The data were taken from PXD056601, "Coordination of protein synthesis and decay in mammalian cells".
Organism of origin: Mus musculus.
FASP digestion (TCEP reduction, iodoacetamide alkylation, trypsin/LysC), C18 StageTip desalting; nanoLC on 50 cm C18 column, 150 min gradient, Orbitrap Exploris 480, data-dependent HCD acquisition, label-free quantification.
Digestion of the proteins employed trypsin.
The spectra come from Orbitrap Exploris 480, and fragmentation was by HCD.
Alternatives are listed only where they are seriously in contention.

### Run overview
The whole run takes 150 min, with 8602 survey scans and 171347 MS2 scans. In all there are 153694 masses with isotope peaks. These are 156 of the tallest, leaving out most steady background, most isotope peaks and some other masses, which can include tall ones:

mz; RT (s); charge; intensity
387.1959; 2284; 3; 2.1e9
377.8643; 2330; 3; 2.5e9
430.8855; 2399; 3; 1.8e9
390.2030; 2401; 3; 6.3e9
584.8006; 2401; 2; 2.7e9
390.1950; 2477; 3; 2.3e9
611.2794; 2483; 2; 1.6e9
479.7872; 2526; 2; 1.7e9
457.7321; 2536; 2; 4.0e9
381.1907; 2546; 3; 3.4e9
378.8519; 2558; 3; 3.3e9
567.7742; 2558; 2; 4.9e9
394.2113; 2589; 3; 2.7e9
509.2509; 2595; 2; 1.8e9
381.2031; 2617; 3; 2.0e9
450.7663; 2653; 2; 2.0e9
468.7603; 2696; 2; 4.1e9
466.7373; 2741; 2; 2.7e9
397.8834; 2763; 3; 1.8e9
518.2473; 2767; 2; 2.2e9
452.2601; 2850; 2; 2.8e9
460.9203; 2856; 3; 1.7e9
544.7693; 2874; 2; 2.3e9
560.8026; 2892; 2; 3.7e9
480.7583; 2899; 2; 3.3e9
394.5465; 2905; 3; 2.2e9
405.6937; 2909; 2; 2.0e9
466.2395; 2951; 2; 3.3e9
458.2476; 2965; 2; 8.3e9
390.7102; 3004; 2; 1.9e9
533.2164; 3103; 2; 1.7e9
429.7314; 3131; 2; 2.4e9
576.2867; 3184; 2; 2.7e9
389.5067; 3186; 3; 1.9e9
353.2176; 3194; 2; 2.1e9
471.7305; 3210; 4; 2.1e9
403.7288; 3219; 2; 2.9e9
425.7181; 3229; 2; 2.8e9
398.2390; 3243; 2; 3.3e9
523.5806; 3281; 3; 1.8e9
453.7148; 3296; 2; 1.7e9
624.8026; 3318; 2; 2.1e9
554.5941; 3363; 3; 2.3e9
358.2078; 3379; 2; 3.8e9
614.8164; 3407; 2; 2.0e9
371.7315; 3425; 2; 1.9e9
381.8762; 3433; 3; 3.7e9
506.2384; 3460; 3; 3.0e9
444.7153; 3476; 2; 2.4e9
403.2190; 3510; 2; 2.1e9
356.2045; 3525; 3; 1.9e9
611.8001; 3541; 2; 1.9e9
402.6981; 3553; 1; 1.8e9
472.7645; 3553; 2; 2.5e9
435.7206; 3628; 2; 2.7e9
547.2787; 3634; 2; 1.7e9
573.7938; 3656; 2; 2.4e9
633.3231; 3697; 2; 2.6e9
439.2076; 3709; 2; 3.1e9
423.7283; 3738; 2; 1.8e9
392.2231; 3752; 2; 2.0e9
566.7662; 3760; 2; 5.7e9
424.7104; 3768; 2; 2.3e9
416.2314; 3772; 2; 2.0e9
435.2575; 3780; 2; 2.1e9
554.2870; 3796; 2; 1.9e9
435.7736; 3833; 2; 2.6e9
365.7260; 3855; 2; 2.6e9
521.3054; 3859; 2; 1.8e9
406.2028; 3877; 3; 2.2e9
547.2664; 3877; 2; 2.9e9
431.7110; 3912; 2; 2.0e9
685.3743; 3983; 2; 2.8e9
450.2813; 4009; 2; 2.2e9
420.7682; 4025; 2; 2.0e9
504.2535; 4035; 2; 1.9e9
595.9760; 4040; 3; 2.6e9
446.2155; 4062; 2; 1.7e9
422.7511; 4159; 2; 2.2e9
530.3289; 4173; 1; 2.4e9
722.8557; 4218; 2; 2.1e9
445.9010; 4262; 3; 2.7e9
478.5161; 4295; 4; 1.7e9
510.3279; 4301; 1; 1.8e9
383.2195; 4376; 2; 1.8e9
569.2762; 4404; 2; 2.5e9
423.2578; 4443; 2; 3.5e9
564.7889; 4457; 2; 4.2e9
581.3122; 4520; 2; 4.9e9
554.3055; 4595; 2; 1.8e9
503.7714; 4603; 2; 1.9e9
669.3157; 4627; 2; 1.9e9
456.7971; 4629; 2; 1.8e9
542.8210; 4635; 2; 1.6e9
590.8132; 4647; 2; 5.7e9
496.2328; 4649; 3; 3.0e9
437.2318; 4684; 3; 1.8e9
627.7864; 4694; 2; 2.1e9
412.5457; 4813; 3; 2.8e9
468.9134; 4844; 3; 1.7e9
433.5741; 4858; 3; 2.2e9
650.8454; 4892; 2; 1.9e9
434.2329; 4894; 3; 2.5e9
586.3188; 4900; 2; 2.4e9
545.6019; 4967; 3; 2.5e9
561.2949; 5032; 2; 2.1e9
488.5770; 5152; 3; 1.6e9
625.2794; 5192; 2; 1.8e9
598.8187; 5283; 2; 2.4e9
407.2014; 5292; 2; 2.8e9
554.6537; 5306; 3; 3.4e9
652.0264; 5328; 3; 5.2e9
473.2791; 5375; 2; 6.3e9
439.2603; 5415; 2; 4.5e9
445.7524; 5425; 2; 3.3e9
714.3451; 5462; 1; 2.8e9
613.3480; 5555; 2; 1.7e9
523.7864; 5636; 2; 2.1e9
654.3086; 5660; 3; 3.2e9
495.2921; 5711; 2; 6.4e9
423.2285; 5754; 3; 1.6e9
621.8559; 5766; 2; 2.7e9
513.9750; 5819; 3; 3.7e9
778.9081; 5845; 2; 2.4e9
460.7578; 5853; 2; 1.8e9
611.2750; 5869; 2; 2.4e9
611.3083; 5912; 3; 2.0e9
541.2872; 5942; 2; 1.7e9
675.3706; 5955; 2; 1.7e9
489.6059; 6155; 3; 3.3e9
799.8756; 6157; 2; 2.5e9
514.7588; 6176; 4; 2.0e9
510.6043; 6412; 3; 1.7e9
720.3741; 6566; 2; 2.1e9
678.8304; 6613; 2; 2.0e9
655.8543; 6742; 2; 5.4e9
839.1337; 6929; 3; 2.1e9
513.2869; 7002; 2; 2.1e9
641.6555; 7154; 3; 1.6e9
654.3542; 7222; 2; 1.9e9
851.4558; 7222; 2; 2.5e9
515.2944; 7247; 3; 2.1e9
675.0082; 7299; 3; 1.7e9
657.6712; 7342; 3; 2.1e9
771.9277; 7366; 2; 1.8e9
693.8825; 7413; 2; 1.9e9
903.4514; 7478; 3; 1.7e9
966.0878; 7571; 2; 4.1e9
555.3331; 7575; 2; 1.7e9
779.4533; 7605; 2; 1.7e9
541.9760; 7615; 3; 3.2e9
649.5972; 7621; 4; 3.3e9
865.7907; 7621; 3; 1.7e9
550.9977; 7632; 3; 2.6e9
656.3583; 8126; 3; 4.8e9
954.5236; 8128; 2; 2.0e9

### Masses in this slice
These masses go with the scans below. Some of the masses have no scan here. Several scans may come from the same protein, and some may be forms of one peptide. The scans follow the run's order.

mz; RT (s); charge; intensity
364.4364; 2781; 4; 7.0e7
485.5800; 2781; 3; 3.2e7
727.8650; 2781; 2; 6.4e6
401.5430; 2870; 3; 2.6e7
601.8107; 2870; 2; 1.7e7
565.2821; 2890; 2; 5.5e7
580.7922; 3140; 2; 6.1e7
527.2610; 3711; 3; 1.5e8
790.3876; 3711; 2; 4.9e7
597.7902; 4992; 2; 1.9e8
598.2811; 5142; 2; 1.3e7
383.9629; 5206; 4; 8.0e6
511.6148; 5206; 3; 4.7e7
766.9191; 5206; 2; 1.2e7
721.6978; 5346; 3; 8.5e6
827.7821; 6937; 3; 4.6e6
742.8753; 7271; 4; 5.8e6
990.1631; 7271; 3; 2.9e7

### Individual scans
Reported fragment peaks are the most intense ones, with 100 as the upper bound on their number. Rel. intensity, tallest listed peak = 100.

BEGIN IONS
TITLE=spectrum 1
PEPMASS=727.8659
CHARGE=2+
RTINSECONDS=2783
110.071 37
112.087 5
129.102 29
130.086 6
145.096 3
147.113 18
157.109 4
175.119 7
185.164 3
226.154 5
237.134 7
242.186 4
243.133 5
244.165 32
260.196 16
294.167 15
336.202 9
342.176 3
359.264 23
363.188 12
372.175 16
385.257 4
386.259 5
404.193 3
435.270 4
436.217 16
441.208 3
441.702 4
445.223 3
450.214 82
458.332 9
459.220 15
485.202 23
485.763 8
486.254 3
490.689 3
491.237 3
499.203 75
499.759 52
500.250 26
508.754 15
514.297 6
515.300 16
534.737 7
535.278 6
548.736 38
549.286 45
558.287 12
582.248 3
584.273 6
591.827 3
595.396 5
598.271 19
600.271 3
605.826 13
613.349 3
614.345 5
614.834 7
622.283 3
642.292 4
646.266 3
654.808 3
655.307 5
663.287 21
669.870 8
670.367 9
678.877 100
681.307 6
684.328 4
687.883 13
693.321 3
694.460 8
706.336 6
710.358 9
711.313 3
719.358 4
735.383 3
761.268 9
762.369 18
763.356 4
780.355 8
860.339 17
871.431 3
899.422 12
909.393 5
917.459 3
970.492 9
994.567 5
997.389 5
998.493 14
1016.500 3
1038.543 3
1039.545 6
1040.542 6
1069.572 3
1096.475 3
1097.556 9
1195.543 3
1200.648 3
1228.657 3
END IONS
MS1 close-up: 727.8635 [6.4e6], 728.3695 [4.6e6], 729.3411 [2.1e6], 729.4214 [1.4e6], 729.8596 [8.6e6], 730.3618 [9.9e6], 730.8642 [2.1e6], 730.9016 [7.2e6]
Peak annotations: 110.071: immonium H, 112.087: immonium R-NH3, 129.102: y1-H2O, 130.086: y1-NH3, 147.113: y1, 237.134: internal-VH, 242.186: y2-H2O, 260.196: y2, 294.167: b2, 336.202: internal-VHV, 359.264: y3, 363.188: b3-H3PO4, 435.270: internal-VHVV, 450.214: b8-H3PO4++, 458.332: y4, 490.689: b8-NH3++, 499.203: b8++, 548.736: b9++, 549.286: b10-H3PO4++, 595.396: y5, 598.271: b10++, 605.826: b11-H3PO4++, 654.808: b11++, 678.877: parent-H3PO4++, 694.460: y6, 719.358: parent-NH3++, 761.268: b6, 762.369: b7-H3PO4, 860.339: b7, 899.422: b8-H3PO4, 994.567: y9, 997.389: b8, 998.493: b9-H3PO4, 1096.475: b9, 1097.556: b10-H3PO4, 1195.543: b10, 1200.648: y11-H3PO4
Likeliest peptide: RHS[Phospho]GQDVHVVLK 0.99
From: NSFL1 cofactor p47 (Nsfl1c, Q9CZ44)

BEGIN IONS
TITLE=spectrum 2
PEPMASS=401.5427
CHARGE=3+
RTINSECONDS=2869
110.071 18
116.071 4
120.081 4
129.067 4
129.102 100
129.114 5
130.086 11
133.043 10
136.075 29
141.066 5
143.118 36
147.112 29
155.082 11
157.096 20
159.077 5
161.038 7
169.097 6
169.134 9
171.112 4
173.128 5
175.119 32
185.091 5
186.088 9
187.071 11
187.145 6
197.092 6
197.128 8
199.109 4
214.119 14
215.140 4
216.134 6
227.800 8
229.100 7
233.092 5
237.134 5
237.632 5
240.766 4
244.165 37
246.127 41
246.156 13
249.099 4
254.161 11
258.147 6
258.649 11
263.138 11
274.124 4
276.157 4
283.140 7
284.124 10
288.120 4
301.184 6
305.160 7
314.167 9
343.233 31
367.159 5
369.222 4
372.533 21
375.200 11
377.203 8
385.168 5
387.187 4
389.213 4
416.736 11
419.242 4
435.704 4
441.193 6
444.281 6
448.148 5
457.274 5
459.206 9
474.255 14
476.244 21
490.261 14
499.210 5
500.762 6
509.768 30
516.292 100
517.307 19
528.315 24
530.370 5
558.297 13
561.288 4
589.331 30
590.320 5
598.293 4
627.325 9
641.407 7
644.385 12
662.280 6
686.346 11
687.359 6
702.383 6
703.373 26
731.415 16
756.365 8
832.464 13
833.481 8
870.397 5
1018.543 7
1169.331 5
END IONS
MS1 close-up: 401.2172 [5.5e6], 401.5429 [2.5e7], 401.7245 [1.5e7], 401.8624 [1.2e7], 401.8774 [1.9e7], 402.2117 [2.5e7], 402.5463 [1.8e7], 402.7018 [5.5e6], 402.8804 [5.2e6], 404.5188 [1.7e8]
Peak annotations: 120.081: immonium F, 129.114: immonium R, 157.096: a2, 185.091: b2, 214.119: a3, 258.649: y4++, 263.138: y2, 284.124: internal-PGE, 288.120: internal-GET, 372.533: y10+++, 385.168: internal-PGET, 416.736: y7++, 419.242: y3, 500.762: y9-H2O++, 509.768: y9++, 516.292: y4, 558.297: y10++, 644.385: y5, 731.415: y6, 832.464: y7
Likeliest peptide: SPGETSKPRPF 0.99
From: NSFL1 cofactor p47 (Nsfl1c, Q9CZ44)

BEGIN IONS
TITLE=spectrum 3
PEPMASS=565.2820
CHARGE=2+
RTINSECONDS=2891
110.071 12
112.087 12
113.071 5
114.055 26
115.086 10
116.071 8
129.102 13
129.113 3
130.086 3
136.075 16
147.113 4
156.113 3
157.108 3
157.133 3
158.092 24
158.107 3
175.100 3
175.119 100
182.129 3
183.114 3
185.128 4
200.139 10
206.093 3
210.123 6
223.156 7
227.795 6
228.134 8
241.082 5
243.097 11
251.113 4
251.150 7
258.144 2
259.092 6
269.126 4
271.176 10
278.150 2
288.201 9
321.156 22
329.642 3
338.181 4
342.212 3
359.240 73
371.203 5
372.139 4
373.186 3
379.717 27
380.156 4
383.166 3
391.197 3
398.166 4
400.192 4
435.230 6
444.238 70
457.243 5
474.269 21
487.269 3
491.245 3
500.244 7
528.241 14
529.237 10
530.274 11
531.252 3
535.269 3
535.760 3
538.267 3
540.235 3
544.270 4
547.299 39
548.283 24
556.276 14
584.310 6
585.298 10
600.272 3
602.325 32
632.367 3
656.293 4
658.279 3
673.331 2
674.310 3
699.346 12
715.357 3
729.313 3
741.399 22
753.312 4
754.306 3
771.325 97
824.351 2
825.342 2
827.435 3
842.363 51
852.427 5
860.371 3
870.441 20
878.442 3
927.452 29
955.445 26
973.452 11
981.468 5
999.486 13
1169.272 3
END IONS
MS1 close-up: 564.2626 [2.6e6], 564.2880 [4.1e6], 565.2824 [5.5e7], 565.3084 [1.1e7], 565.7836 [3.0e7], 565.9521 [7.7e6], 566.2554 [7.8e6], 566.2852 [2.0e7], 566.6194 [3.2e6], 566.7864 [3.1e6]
Peak annotations: 112.087: immonium R-NH3, 114.055: b1, 129.113: immonium R, 157.108: y1-H2O, 157.133: internal-AL-CO, 158.092: y1-NH3, 175.119: y1, 185.128: internal-AL, 241.082: internal-EE-H2O, 243.097: b2, 259.092: internal-EE, 271.176: y2-NH3, 288.201: y2, 342.212: y3-NH3, 359.240: y3, 371.203: y6-NH3++, 372.139: b3, 379.717: y6++, 400.192: internal-RQD, 435.230: y7-H2O++, 444.238: y7++, 457.243: y4-NH3, 474.269: y4, 500.244: y8-NH3++, 528.241: b4, 529.237: internal-ERQD, 556.276: parent-H2O++, 584.310: y5-H2O, 585.298: y5-NH3, 602.325: y5, 656.293: b5, 741.399: y6-NH3, 753.312: b6-H2O, 754.306: b6-NH3, 771.325: b6, 824.351: b7-H2O, 825.342: b7-NH3, 842.363: b7, 870.441: y7-NH3, 927.452: a8, 955.445: b8, 999.486: y8-NH3
Likeliest peptide: [Acetyl]-AEERQDALR 0.99
From: NSFL1 cofactor p47 (Nsfl1c, Q9CZ44)

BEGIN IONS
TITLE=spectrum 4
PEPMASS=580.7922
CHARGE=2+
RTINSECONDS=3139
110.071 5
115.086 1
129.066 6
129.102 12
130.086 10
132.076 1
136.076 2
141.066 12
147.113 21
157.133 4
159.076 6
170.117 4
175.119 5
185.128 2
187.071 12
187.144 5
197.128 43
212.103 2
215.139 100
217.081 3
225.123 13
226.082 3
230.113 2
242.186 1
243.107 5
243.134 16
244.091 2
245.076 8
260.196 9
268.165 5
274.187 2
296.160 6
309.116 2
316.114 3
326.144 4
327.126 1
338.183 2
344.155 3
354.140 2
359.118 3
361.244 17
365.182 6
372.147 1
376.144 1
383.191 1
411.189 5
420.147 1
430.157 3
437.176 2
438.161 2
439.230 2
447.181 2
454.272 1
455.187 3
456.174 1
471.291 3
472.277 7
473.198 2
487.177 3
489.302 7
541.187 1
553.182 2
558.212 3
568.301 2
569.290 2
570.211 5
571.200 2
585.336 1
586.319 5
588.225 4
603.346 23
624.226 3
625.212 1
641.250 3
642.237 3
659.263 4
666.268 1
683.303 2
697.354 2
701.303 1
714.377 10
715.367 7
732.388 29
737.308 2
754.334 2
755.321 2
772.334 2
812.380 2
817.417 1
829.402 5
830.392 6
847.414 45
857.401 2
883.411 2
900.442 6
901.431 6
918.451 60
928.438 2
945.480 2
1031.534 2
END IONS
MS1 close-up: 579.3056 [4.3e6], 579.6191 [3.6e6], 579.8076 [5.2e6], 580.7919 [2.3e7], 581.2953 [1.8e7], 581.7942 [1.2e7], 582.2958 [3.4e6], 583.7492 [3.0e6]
Peak annotations: 129.102: y1-H2O, 130.086: y1-NH3, 147.113: y1, 157.133: internal-LA-CO, 159.076: internal-AD-CO, 185.128: internal-LA, 187.071: internal-AD, 212.103: internal-QT-H2O, 215.139: a2, 217.081: internal-DE-CO, 225.123: b2-H2O, 226.082: internal-EN-H2O, 230.113: internal-QT, 242.186: y2-H2O, 243.107: internal-NQ, 243.134: b2, 244.091: internal-EN, 245.076: internal-DE, 260.196: y2, 296.160: b3-H2O, 316.114: internal-ADE, 326.144: internal-NQT-H2O, 344.155: internal-NQT, 359.118: internal-DEN, 361.244: y3, 411.189: b4-H2O, 430.157: internal-ADEN, 471.291: y4-H2O, 472.277: y4-NH3, 473.198: internal-ENQT, 487.177: internal-DENQ, 489.302: y4, 585.336: y5-H2O, 586.319: y5-NH3, 603.346: y5, 714.377: y6-H2O, 715.367: y6-NH3, 732.388: y6, 829.402: y7-H2O, 830.392: y7-NH3, 847.414: y7, 900.442: y8-H2O, 901.431: y8-NH3, 918.451: y8, 1031.534: y9
Likeliest peptide: ELADENQTLK 0.99
From: NSFL1 cofactor p47 (Nsfl1c, Q9CZ44)

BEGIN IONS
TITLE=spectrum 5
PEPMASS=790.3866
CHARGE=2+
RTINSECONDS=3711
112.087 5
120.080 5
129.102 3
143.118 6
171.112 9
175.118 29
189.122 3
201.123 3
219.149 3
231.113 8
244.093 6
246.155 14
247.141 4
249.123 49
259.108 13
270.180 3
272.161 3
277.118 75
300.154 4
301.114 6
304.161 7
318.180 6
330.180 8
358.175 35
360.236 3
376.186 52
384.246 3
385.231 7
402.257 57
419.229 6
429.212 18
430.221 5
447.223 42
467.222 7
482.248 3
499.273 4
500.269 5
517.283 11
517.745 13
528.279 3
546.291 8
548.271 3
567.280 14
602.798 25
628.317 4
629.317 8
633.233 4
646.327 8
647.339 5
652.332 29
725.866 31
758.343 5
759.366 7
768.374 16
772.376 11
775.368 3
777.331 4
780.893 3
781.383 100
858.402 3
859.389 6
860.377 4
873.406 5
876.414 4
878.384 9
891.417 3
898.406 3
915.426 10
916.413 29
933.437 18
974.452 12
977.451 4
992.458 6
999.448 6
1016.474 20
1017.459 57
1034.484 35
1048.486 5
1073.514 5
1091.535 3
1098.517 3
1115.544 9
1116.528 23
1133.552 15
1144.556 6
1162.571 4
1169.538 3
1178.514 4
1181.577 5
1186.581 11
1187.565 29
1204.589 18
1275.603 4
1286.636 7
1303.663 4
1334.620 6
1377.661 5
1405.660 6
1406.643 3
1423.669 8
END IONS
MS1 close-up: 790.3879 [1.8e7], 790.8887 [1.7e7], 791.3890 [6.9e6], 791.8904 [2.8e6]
Peak annotations: 112.087: immonium R-NH3, 120.080: immonium F, 143.118: internal-VA-CO, 171.112: internal-VA, 175.118: y1, 201.123: internal-VT, 219.149: internal-FV-CO, 246.155: y2, 247.141: internal-FV, 249.123: a2, 259.108: b2-H2O, 270.180: internal-VAV, 272.161: internal-AVT, 277.118: b2, 318.180: internal-FVA, 358.175: b3-H2O, 376.186: b3, 384.246: y3-H2O, 385.231: y3-NH3, 402.257: y3, 419.229: a4, 429.212: b4-H2O, 447.223: b4, 467.222: y8++, 499.273: y4-H2O, 517.283: y4, 517.745: y9++, 528.279: b5-H2O, 546.291: b5, 567.280: y10++, 602.798: y11++, 628.317: y5-H2O, 646.327: y5, 647.339: b6, 652.332: y12++, 725.866: y13++, 758.343: y6-NH3, 775.368: y6, 781.383: parent-H2O++, 858.402: y7-H2O, 859.389: y7-NH3, 876.414: y7, 915.426: y8-H2O, 916.413: y8-NH3, 933.437: y8, 1016.474: y9-H2O, 1017.459: y9-NH3, 1034.484: y9, 1115.544: y10-H2O, 1116.528: y10-NH3, 1133.552: y10, 1178.514: b11, 1186.581: y11-H2O, 1187.565: y11-NH3, 1204.589: y11, 1286.636: y12-NH3, 1303.663: y12, 1334.620: b12, 1377.661: a13, 1405.660: b13
Likeliest peptide: EFVAVTGTEEDRAR 0.99
From: NSFL1 cofactor p47 (Nsfl1c, Q9CZ44)

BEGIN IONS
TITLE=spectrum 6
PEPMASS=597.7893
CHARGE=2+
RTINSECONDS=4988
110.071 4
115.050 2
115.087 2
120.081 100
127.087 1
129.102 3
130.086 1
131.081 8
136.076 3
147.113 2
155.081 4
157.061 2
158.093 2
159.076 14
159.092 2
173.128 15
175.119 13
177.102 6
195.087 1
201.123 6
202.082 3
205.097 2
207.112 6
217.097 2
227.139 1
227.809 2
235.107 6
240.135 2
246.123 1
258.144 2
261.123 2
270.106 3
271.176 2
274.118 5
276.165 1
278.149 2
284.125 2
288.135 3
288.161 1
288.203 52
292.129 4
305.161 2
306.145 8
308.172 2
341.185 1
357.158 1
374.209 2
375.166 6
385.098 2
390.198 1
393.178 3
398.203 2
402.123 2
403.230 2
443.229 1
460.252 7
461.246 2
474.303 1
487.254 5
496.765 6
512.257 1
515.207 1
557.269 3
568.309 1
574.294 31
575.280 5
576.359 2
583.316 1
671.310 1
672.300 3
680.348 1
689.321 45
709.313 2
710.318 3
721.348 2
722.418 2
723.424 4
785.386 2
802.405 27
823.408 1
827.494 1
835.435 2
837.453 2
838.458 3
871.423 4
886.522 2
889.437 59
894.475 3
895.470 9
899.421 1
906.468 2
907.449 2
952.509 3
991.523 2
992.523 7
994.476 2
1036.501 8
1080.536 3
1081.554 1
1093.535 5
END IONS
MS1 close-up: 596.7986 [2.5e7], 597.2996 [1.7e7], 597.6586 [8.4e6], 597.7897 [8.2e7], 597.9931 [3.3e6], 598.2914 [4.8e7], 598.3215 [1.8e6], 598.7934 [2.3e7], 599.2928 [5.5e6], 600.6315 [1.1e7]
Peak annotations: 120.081: immonium F, 131.081: a2, 158.093: y1-NH3, 159.076: b2, 173.128: internal-SL-CO, 175.119: y1, 177.102: internal-GF-CO, 201.123: internal-SL, 205.097: internal-GF, 207.112: internal-FS-CO, 217.097: internal-FS-H2O, 235.107: internal-FS, 271.176: y2-NH3, 274.118: internal-GFS-H2O, 278.149: a3, 288.135: b3-H2O, 288.203: y2, 292.129: internal-GFS, 306.145: b3, 375.166: b4-H2O, 393.178: b4, 402.123: internal-DNGD, 403.230: y3, 443.229: y4-NH3, 460.252: y4, 557.269: y5-NH3, 574.294: y5, 671.310: y6-H2O, 672.300: y6-NH3, 689.321: y6, 785.386: y7-NH3, 802.405: y7, 871.423: y8-H2O, 889.437: y8, 1036.501: y9, 1093.535: y10
Likeliest peptide: TGFSLDNGDLR 0.99
From: NSFL1 cofactor p47 (Nsfl1c, Q9CZ44)
Apparently also in the isolation window: GHLFGPAPGEPTQAVAIK (3+), giving 147.113: y1, 195.087: b2, 308.172: b3, 512.257: b5, 680.348: b7, 827.494: y8

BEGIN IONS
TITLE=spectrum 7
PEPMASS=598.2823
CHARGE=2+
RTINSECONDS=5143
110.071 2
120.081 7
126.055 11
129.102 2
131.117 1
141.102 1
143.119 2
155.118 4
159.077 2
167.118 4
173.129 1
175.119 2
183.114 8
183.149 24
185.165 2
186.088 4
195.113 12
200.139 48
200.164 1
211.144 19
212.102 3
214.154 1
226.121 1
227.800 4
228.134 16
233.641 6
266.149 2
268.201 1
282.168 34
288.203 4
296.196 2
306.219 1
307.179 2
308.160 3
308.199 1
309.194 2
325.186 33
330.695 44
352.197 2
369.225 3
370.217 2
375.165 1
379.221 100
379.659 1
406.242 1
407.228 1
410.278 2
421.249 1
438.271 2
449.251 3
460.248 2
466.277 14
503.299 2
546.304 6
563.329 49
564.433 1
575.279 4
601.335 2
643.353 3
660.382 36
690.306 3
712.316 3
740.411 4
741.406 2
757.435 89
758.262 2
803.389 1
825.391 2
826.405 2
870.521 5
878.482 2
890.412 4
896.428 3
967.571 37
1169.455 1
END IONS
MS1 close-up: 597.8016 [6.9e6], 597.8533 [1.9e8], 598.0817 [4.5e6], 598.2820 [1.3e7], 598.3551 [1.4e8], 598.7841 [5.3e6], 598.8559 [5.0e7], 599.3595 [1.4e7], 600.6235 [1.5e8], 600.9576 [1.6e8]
Relative to scan 6, this peptide measures about 0.99 Da heavier. The peaks in common include that scan's b2, y1, y2 and y4. Shifted by that mass: scan 6's y5 to 575.279, y6 to 690.306, y7 to 803.389.
Peak annotations: 120.081: immonium F, 159.077: b2, 175.119: y1, 288.203: y2, 375.165: b4-H2O, 460.248: y4, 575.279: y5, 690.306: y6, 803.389: y7
Likeliest peptide: TGFSLDN[Deamidated]GDLR 0.85
From: NSFL1 cofactor p47 (Nsfl1c, Q9CZ44)

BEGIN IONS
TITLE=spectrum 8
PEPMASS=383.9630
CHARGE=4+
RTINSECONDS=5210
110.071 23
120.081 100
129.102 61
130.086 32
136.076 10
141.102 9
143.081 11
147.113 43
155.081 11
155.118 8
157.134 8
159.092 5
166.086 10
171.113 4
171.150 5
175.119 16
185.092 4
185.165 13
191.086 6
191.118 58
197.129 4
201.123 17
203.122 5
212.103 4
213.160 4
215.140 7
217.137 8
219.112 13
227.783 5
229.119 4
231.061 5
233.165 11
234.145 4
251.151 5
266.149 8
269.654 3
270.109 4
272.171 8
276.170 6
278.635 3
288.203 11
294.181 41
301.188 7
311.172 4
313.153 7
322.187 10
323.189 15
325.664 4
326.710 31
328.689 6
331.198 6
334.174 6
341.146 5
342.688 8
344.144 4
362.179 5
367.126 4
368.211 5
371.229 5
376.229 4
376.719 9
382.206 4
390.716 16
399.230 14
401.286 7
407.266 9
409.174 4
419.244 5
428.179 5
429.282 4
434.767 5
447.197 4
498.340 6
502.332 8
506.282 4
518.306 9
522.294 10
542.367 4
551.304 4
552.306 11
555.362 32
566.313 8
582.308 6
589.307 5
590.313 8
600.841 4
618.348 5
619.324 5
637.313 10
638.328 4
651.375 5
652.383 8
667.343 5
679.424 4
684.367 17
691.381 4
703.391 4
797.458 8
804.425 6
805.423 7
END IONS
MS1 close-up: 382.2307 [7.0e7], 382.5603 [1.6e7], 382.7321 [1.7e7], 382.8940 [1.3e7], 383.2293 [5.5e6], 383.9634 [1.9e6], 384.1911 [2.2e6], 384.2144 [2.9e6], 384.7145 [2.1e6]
Peak annotations: 120.081: immonium F, 129.102: b2++, 130.086: y1-NH3, 147.113: y1, 269.654: b5-NH3++, 276.170: y2-H2O, 294.181: y2, 334.174: b6-NH3++, 341.146: internal-PNE, 342.688: b6++, 344.144: internal-DDL, 390.716: b7-NH3++, 399.230: b7++, 407.266: y3, 428.179: internal-SPNE, 506.282: b9++, 522.294: y4, 637.313: y5, 667.343: b6-NH3, 684.367: b6, 797.458: b7
Likeliest peptide: KKSPNELVDDLFK 0.99
From: NSFL1 cofactor p47 (Nsfl1c, Q9CZ44)

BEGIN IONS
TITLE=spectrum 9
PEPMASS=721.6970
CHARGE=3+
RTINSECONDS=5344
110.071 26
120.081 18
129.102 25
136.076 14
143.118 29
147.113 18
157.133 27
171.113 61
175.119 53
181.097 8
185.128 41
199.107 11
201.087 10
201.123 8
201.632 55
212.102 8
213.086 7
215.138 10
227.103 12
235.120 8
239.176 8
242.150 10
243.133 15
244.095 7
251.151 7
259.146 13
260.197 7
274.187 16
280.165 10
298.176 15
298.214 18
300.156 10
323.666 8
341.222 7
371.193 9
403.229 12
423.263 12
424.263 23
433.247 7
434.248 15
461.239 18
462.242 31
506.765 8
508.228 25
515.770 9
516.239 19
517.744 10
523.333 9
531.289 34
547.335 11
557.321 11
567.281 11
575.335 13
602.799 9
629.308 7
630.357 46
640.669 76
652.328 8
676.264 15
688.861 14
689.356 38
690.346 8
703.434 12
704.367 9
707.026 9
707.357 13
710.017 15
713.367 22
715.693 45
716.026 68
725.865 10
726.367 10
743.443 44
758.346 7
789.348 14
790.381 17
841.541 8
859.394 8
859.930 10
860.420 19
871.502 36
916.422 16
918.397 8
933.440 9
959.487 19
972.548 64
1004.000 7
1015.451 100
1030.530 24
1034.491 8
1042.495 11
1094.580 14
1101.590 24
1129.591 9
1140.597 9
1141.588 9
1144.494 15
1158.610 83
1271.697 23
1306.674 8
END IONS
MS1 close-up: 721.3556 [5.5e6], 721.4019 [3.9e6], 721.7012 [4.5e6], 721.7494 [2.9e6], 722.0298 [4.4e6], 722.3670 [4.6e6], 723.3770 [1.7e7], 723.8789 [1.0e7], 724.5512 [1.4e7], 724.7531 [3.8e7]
Against scan 5, the neutral mass is about 583.31 Da heavier. Shared peaks include scan 5's y1, y8, y9, y9++, y10++, y11++, y12++ and y13++. Moved by the same mass: that scan's b2 to 860.420 (b7 here), b3 to 959.487 (b8 here), b4 to 1030.530 (b9 here), b5 to 1129.591 (b10 here).
Peak annotations: 120.081: immonium F, 175.119: y1, 201.632: y3++, 244.095: b2, 259.146: y4++, 300.156: internal-DAL, 323.666: y5++, 506.765: b9-H2O++, 515.770: b9++, 517.744: y9++, 567.281: y10++, 602.799: y11++, 629.308: y5-NH3, 640.669: y17+++, 652.328: y12++, 713.367: b6, 715.693: parent-H2O+++, 716.026: parent-NH3+++, 725.865: y13++, 726.367: y13++ isotope, 758.346: y6-NH3, 790.381: y14++, 859.394: y7-NH3, 859.930: y15-NH3++, 860.420: b7, 916.422: y8-NH3, 933.440: y8, 959.487: b8, 1030.530: b9, 1034.491: y9, 1129.591: b10
Likeliest peptide: QDALREFVAVTGTEEDRAR 0.99
From: NSFL1 cofactor p47 (Nsfl1c, Q9CZ44)
Apparently also in the isolation window: VALGETQLVQEVR (2+), giving 171.113: b2, 274.187: y2, 403.229: y3, 531.289: y4, 630.357: y5, 743.443: y6, 871.502: y7, 972.548: y8, 1101.590: y9, 1158.610: y10, 1271.697: y11

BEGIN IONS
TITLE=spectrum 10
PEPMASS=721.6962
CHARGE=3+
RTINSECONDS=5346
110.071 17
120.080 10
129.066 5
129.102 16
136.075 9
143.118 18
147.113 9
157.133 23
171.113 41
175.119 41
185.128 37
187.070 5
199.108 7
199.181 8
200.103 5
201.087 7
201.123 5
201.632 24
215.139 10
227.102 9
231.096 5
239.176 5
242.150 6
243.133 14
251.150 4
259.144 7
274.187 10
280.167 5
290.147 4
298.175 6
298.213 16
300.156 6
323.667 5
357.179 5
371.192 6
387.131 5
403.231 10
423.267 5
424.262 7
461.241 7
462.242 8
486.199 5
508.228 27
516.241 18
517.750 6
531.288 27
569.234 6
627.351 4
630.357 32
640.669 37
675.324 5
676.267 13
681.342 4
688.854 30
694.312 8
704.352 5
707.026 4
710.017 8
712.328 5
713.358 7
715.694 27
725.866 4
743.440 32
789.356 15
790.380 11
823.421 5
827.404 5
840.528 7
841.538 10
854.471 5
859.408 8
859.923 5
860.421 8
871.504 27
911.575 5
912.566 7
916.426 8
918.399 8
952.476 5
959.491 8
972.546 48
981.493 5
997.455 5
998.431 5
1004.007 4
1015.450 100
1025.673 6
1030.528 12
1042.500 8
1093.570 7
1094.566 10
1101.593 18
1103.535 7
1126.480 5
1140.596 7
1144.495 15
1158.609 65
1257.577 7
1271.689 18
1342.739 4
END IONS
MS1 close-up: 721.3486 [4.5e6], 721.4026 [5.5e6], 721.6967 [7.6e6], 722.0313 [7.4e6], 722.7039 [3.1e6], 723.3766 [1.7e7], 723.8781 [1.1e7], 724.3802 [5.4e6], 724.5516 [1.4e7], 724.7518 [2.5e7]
The same precursor as scan 9 and at about the same time. The peaks in common include that scan's y1, y3++, y4++, y5++, y9++, y13++, y14++ and y17+++.
Peak annotations: 120.080: immonium F, 175.119: y1, 201.632: y3++, 259.144: y4++, 323.667: y5++, 357.179: b6++, 517.750: y9++, 640.669: y17+++, 713.358: b6, 715.694: parent-H2O+++, 725.866: y13++, 790.380: y14++, 859.923: y15-NH3++, 860.421: b7, 959.491: b8, 1030.528: b9
Likeliest peptide: QDALREFVAVTGTEEDRAR 0.90
From: NSFL1 cofactor p47 (Nsfl1c, Q9CZ44)
Apparently also in the isolation window: VALGETQLVQEVR (2+), giving 171.113: b2, 274.187: y2, 403.231: y3, 531.288: y4, 630.357: y5, 743.440: y6, 972.546: y8, 1101.593: y9, 1158.609: y10, 1271.689: y11

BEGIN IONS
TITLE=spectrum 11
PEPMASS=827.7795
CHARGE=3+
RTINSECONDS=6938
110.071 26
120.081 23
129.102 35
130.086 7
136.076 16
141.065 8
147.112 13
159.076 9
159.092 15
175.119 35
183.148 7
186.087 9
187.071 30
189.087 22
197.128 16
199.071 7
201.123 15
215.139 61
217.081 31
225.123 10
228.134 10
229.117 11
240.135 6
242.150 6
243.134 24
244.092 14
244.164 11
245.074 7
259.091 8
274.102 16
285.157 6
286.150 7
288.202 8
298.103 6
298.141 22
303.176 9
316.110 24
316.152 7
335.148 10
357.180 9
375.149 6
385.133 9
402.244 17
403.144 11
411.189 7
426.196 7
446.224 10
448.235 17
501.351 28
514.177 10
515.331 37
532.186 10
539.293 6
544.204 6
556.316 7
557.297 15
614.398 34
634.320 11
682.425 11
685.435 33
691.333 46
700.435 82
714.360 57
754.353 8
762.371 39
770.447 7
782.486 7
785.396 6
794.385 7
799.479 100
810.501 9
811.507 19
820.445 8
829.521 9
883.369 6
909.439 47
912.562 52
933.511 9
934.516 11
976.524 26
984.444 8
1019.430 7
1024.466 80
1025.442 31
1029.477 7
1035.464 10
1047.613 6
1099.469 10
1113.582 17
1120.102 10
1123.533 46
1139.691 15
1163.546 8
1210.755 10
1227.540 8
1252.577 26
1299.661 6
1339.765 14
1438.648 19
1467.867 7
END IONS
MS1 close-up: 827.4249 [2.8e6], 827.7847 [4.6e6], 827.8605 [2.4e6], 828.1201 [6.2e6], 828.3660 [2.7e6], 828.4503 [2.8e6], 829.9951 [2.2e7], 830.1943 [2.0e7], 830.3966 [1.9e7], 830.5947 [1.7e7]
Peak annotations: 175.119: y1, 215.139: a2, 225.123: b2-H2O, 243.134: b2, 285.157: internal-NAV, 286.150: y2-NH3, 303.176: y2, 402.244: y3, 411.189: b4-H2O, 515.331: y4, 614.398: y5, 685.435: y6, 785.396: b14++, 799.479: y7, 912.562: y8, 1120.102: y20++, 1139.691: y10, 1339.765: y12, 1467.867: y13
Likeliest peptide: ELADENQTLKEANLLNAVIVQR 0.99
From: NSFL1 cofactor p47 (Nsfl1c, Q9CZ44)
Apparently also in the isolation window: SEGEEVDFAGWLC[Carbamidomethyl]R (2+), giving 217.081: b2, 274.102: b3, 335.148: y2, 403.144: b4, 448.235: y3, 532.186: b5, 691.333: y5, 762.371: y6, 909.439: y7, 1024.466: y8, 1123.533: y9, 1252.577: y10, 1438.648: y12

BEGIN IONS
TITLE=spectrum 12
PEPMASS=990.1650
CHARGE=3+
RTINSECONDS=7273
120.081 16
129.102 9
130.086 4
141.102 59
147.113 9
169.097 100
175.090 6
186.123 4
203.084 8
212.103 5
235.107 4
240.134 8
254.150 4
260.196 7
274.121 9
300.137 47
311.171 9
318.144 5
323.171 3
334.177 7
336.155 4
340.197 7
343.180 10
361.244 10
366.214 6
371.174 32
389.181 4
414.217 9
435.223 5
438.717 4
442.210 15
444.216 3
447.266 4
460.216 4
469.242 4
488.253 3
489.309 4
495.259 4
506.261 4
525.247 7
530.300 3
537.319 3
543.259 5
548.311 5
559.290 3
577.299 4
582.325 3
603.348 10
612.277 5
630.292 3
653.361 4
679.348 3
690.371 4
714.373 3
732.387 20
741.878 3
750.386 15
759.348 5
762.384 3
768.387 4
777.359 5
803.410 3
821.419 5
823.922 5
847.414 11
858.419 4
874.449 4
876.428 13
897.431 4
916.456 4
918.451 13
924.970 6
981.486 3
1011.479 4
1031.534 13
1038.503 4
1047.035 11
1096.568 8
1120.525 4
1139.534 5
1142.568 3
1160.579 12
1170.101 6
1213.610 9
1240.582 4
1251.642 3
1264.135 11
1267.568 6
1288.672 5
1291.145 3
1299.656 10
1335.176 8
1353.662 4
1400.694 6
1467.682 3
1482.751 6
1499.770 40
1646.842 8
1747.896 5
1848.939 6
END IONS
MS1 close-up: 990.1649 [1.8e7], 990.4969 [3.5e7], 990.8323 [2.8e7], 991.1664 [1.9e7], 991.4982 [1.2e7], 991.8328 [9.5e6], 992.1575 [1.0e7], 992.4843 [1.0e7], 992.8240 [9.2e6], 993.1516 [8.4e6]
Relative to scan 4, the neutral mass is about 1807.90 Da heavier. Shared peaks include that scan's y1, y2, y3, y5, y6, y7, y8 and y9.
Peak annotations: 120.081: immonium F, 129.102: y1-H2O, 130.086: y1-NH3, 141.102: a2, 147.113: y1, 169.097: b2, 175.090: internal-AM-CO, 203.084: internal-AM, 212.103: internal-PN, 235.107: internal-SF, 260.196: y2, 274.121: internal-AMA, 300.137: b3, 318.144: internal-TSF-H2O, 334.177: internal-SFV, 336.155: internal-TSF, 340.197: internal-PNK, 343.180: a4, 361.244: y3, 371.174: b4, 414.217: a5, 435.223: internal-TSFV, 442.210: b5, 460.216: internal-TFPN, 469.242: internal-PNKE, 525.247: b6-H2O, 543.259: b6, 582.325: internal-PNKEL, 603.348: y5, 612.277: b7-H2O, 630.292: b7, 653.361: internal-PNKELA, 714.373: y6-H2O, 732.387: y6, 741.878: y13-NH3++, 750.386: y13++, 759.348: b8-H2O, 777.359: b8, 823.922: y14++, 847.414: y7, 858.419: b9-H2O, 874.449: y15++, 876.428: b9, 916.456: y16-NH3++, 918.451: y8, 924.970: y16++, 981.486: y17-H2O++, 1031.534: y9, 1047.035: y18++, 1096.568: y19++, 1142.568: y10-H2O, 1160.579: y10, 1170.101: y20++, 1213.610: y21++, 1264.135: y22++, 1288.672: y11, 1291.145: y23-NH3++, 1299.656: y23++, 1335.176: y24++, 1400.694: y25++, 1482.751: y13-NH3, 1499.770: y13, 1646.842: y14, 1747.896: y15, 1848.939: y16
Likeliest peptide: PAMAATSFVLMTTFPNKELADENQTLK 0.99
From: NSFL1 cofactor p47 (Nsfl1c, Q9CZ44)

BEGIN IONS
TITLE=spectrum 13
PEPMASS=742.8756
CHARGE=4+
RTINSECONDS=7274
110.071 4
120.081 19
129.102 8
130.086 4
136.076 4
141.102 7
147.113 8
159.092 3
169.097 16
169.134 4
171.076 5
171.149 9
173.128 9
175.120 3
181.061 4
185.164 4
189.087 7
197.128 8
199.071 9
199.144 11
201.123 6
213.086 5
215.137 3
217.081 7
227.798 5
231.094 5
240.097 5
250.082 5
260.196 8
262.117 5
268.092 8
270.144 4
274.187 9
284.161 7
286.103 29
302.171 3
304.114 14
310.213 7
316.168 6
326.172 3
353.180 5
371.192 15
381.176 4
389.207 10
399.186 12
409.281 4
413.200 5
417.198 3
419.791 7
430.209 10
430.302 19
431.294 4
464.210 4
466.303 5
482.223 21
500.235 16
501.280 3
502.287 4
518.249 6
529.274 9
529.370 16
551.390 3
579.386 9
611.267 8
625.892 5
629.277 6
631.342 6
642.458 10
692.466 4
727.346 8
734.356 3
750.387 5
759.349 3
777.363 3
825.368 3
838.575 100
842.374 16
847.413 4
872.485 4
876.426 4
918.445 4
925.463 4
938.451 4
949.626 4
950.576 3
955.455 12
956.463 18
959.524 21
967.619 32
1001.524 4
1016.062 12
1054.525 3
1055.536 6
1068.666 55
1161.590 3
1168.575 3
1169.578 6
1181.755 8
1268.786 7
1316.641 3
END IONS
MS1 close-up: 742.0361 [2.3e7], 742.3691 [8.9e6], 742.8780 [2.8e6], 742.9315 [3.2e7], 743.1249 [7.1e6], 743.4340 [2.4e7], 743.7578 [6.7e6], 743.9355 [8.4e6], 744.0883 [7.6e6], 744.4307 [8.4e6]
The same neutral mass as scan 12, at another charge and at about the same time. The peaks in common include that scan's b2, b8, b9, y1, y2, y7, y8 and y13++.
Peak annotations: 120.081: immonium F, 129.102: y1-H2O, 130.086: y1-NH3, 141.102: a2, 147.113: y1, 169.097: b2, 260.196: y2, 750.387: y13++, 759.349: b8-H2O, 777.363: b8, 847.413: y7, 876.426: b9, 918.445: y8, 1161.590: y20-NH3++
Likeliest peptide: PAMAATSFVLMTTFPNKELADENQTLK 0.90
From: NSFL1 cofactor p47 (Nsfl1c, Q9CZ44)

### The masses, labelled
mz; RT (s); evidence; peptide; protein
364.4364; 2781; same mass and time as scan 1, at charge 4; RHS[Phospho]GQDVHVVLK; Nsfl1c
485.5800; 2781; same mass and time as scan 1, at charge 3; RHS[Phospho]GQDVHVVLK; Nsfl1c
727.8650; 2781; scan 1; RHS[Phospho]GQDVHVVLK; Nsfl1c
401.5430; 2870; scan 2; SPGETSKPRPF; Nsfl1c
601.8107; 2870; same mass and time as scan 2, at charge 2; SPGETSKPRPF; Nsfl1c
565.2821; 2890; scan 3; [Acetyl]-AEERQDALR; Nsfl1c
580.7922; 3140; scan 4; ELADENQTLK; Nsfl1c
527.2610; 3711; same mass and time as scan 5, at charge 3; EFVAVTGTEEDRAR; Nsfl1c
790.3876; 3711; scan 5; EFVAVTGTEEDRAR; Nsfl1c
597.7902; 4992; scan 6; TGFSLDNGDLR; Nsfl1c
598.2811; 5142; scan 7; TGFSLDN[Deamidated]GDLR; Nsfl1c
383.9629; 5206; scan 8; KKSPNELVDDLFK; Nsfl1c
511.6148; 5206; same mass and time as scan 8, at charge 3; KKSPNELVDDLFK; Nsfl1c
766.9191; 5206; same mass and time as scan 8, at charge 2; KKSPNELVDDLFK; Nsfl1c
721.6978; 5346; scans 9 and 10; QDALREFVAVTGTEEDRAR; Nsfl1c
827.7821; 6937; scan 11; ELADENQTLKEANLLNAVIVQR; Nsfl1c
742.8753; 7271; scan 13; PAMAATSFVLMTTFPNKELADENQTLK; Nsfl1c
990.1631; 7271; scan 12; PAMAATSFVLMTTFPNKELADENQTLK; Nsfl1c

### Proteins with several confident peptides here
- Scans 1, 2, 3, 4, 5, 6, 7, 8, 9, 10, 11, 12 and 13: 10 peptides of NSFL1 cofactor p47 (Nsfl1c, Q9CZ44). These scans cover residues 2-24, 112-124, 140-150, 174-185, 189-199 and 330-368 of its 370 residues.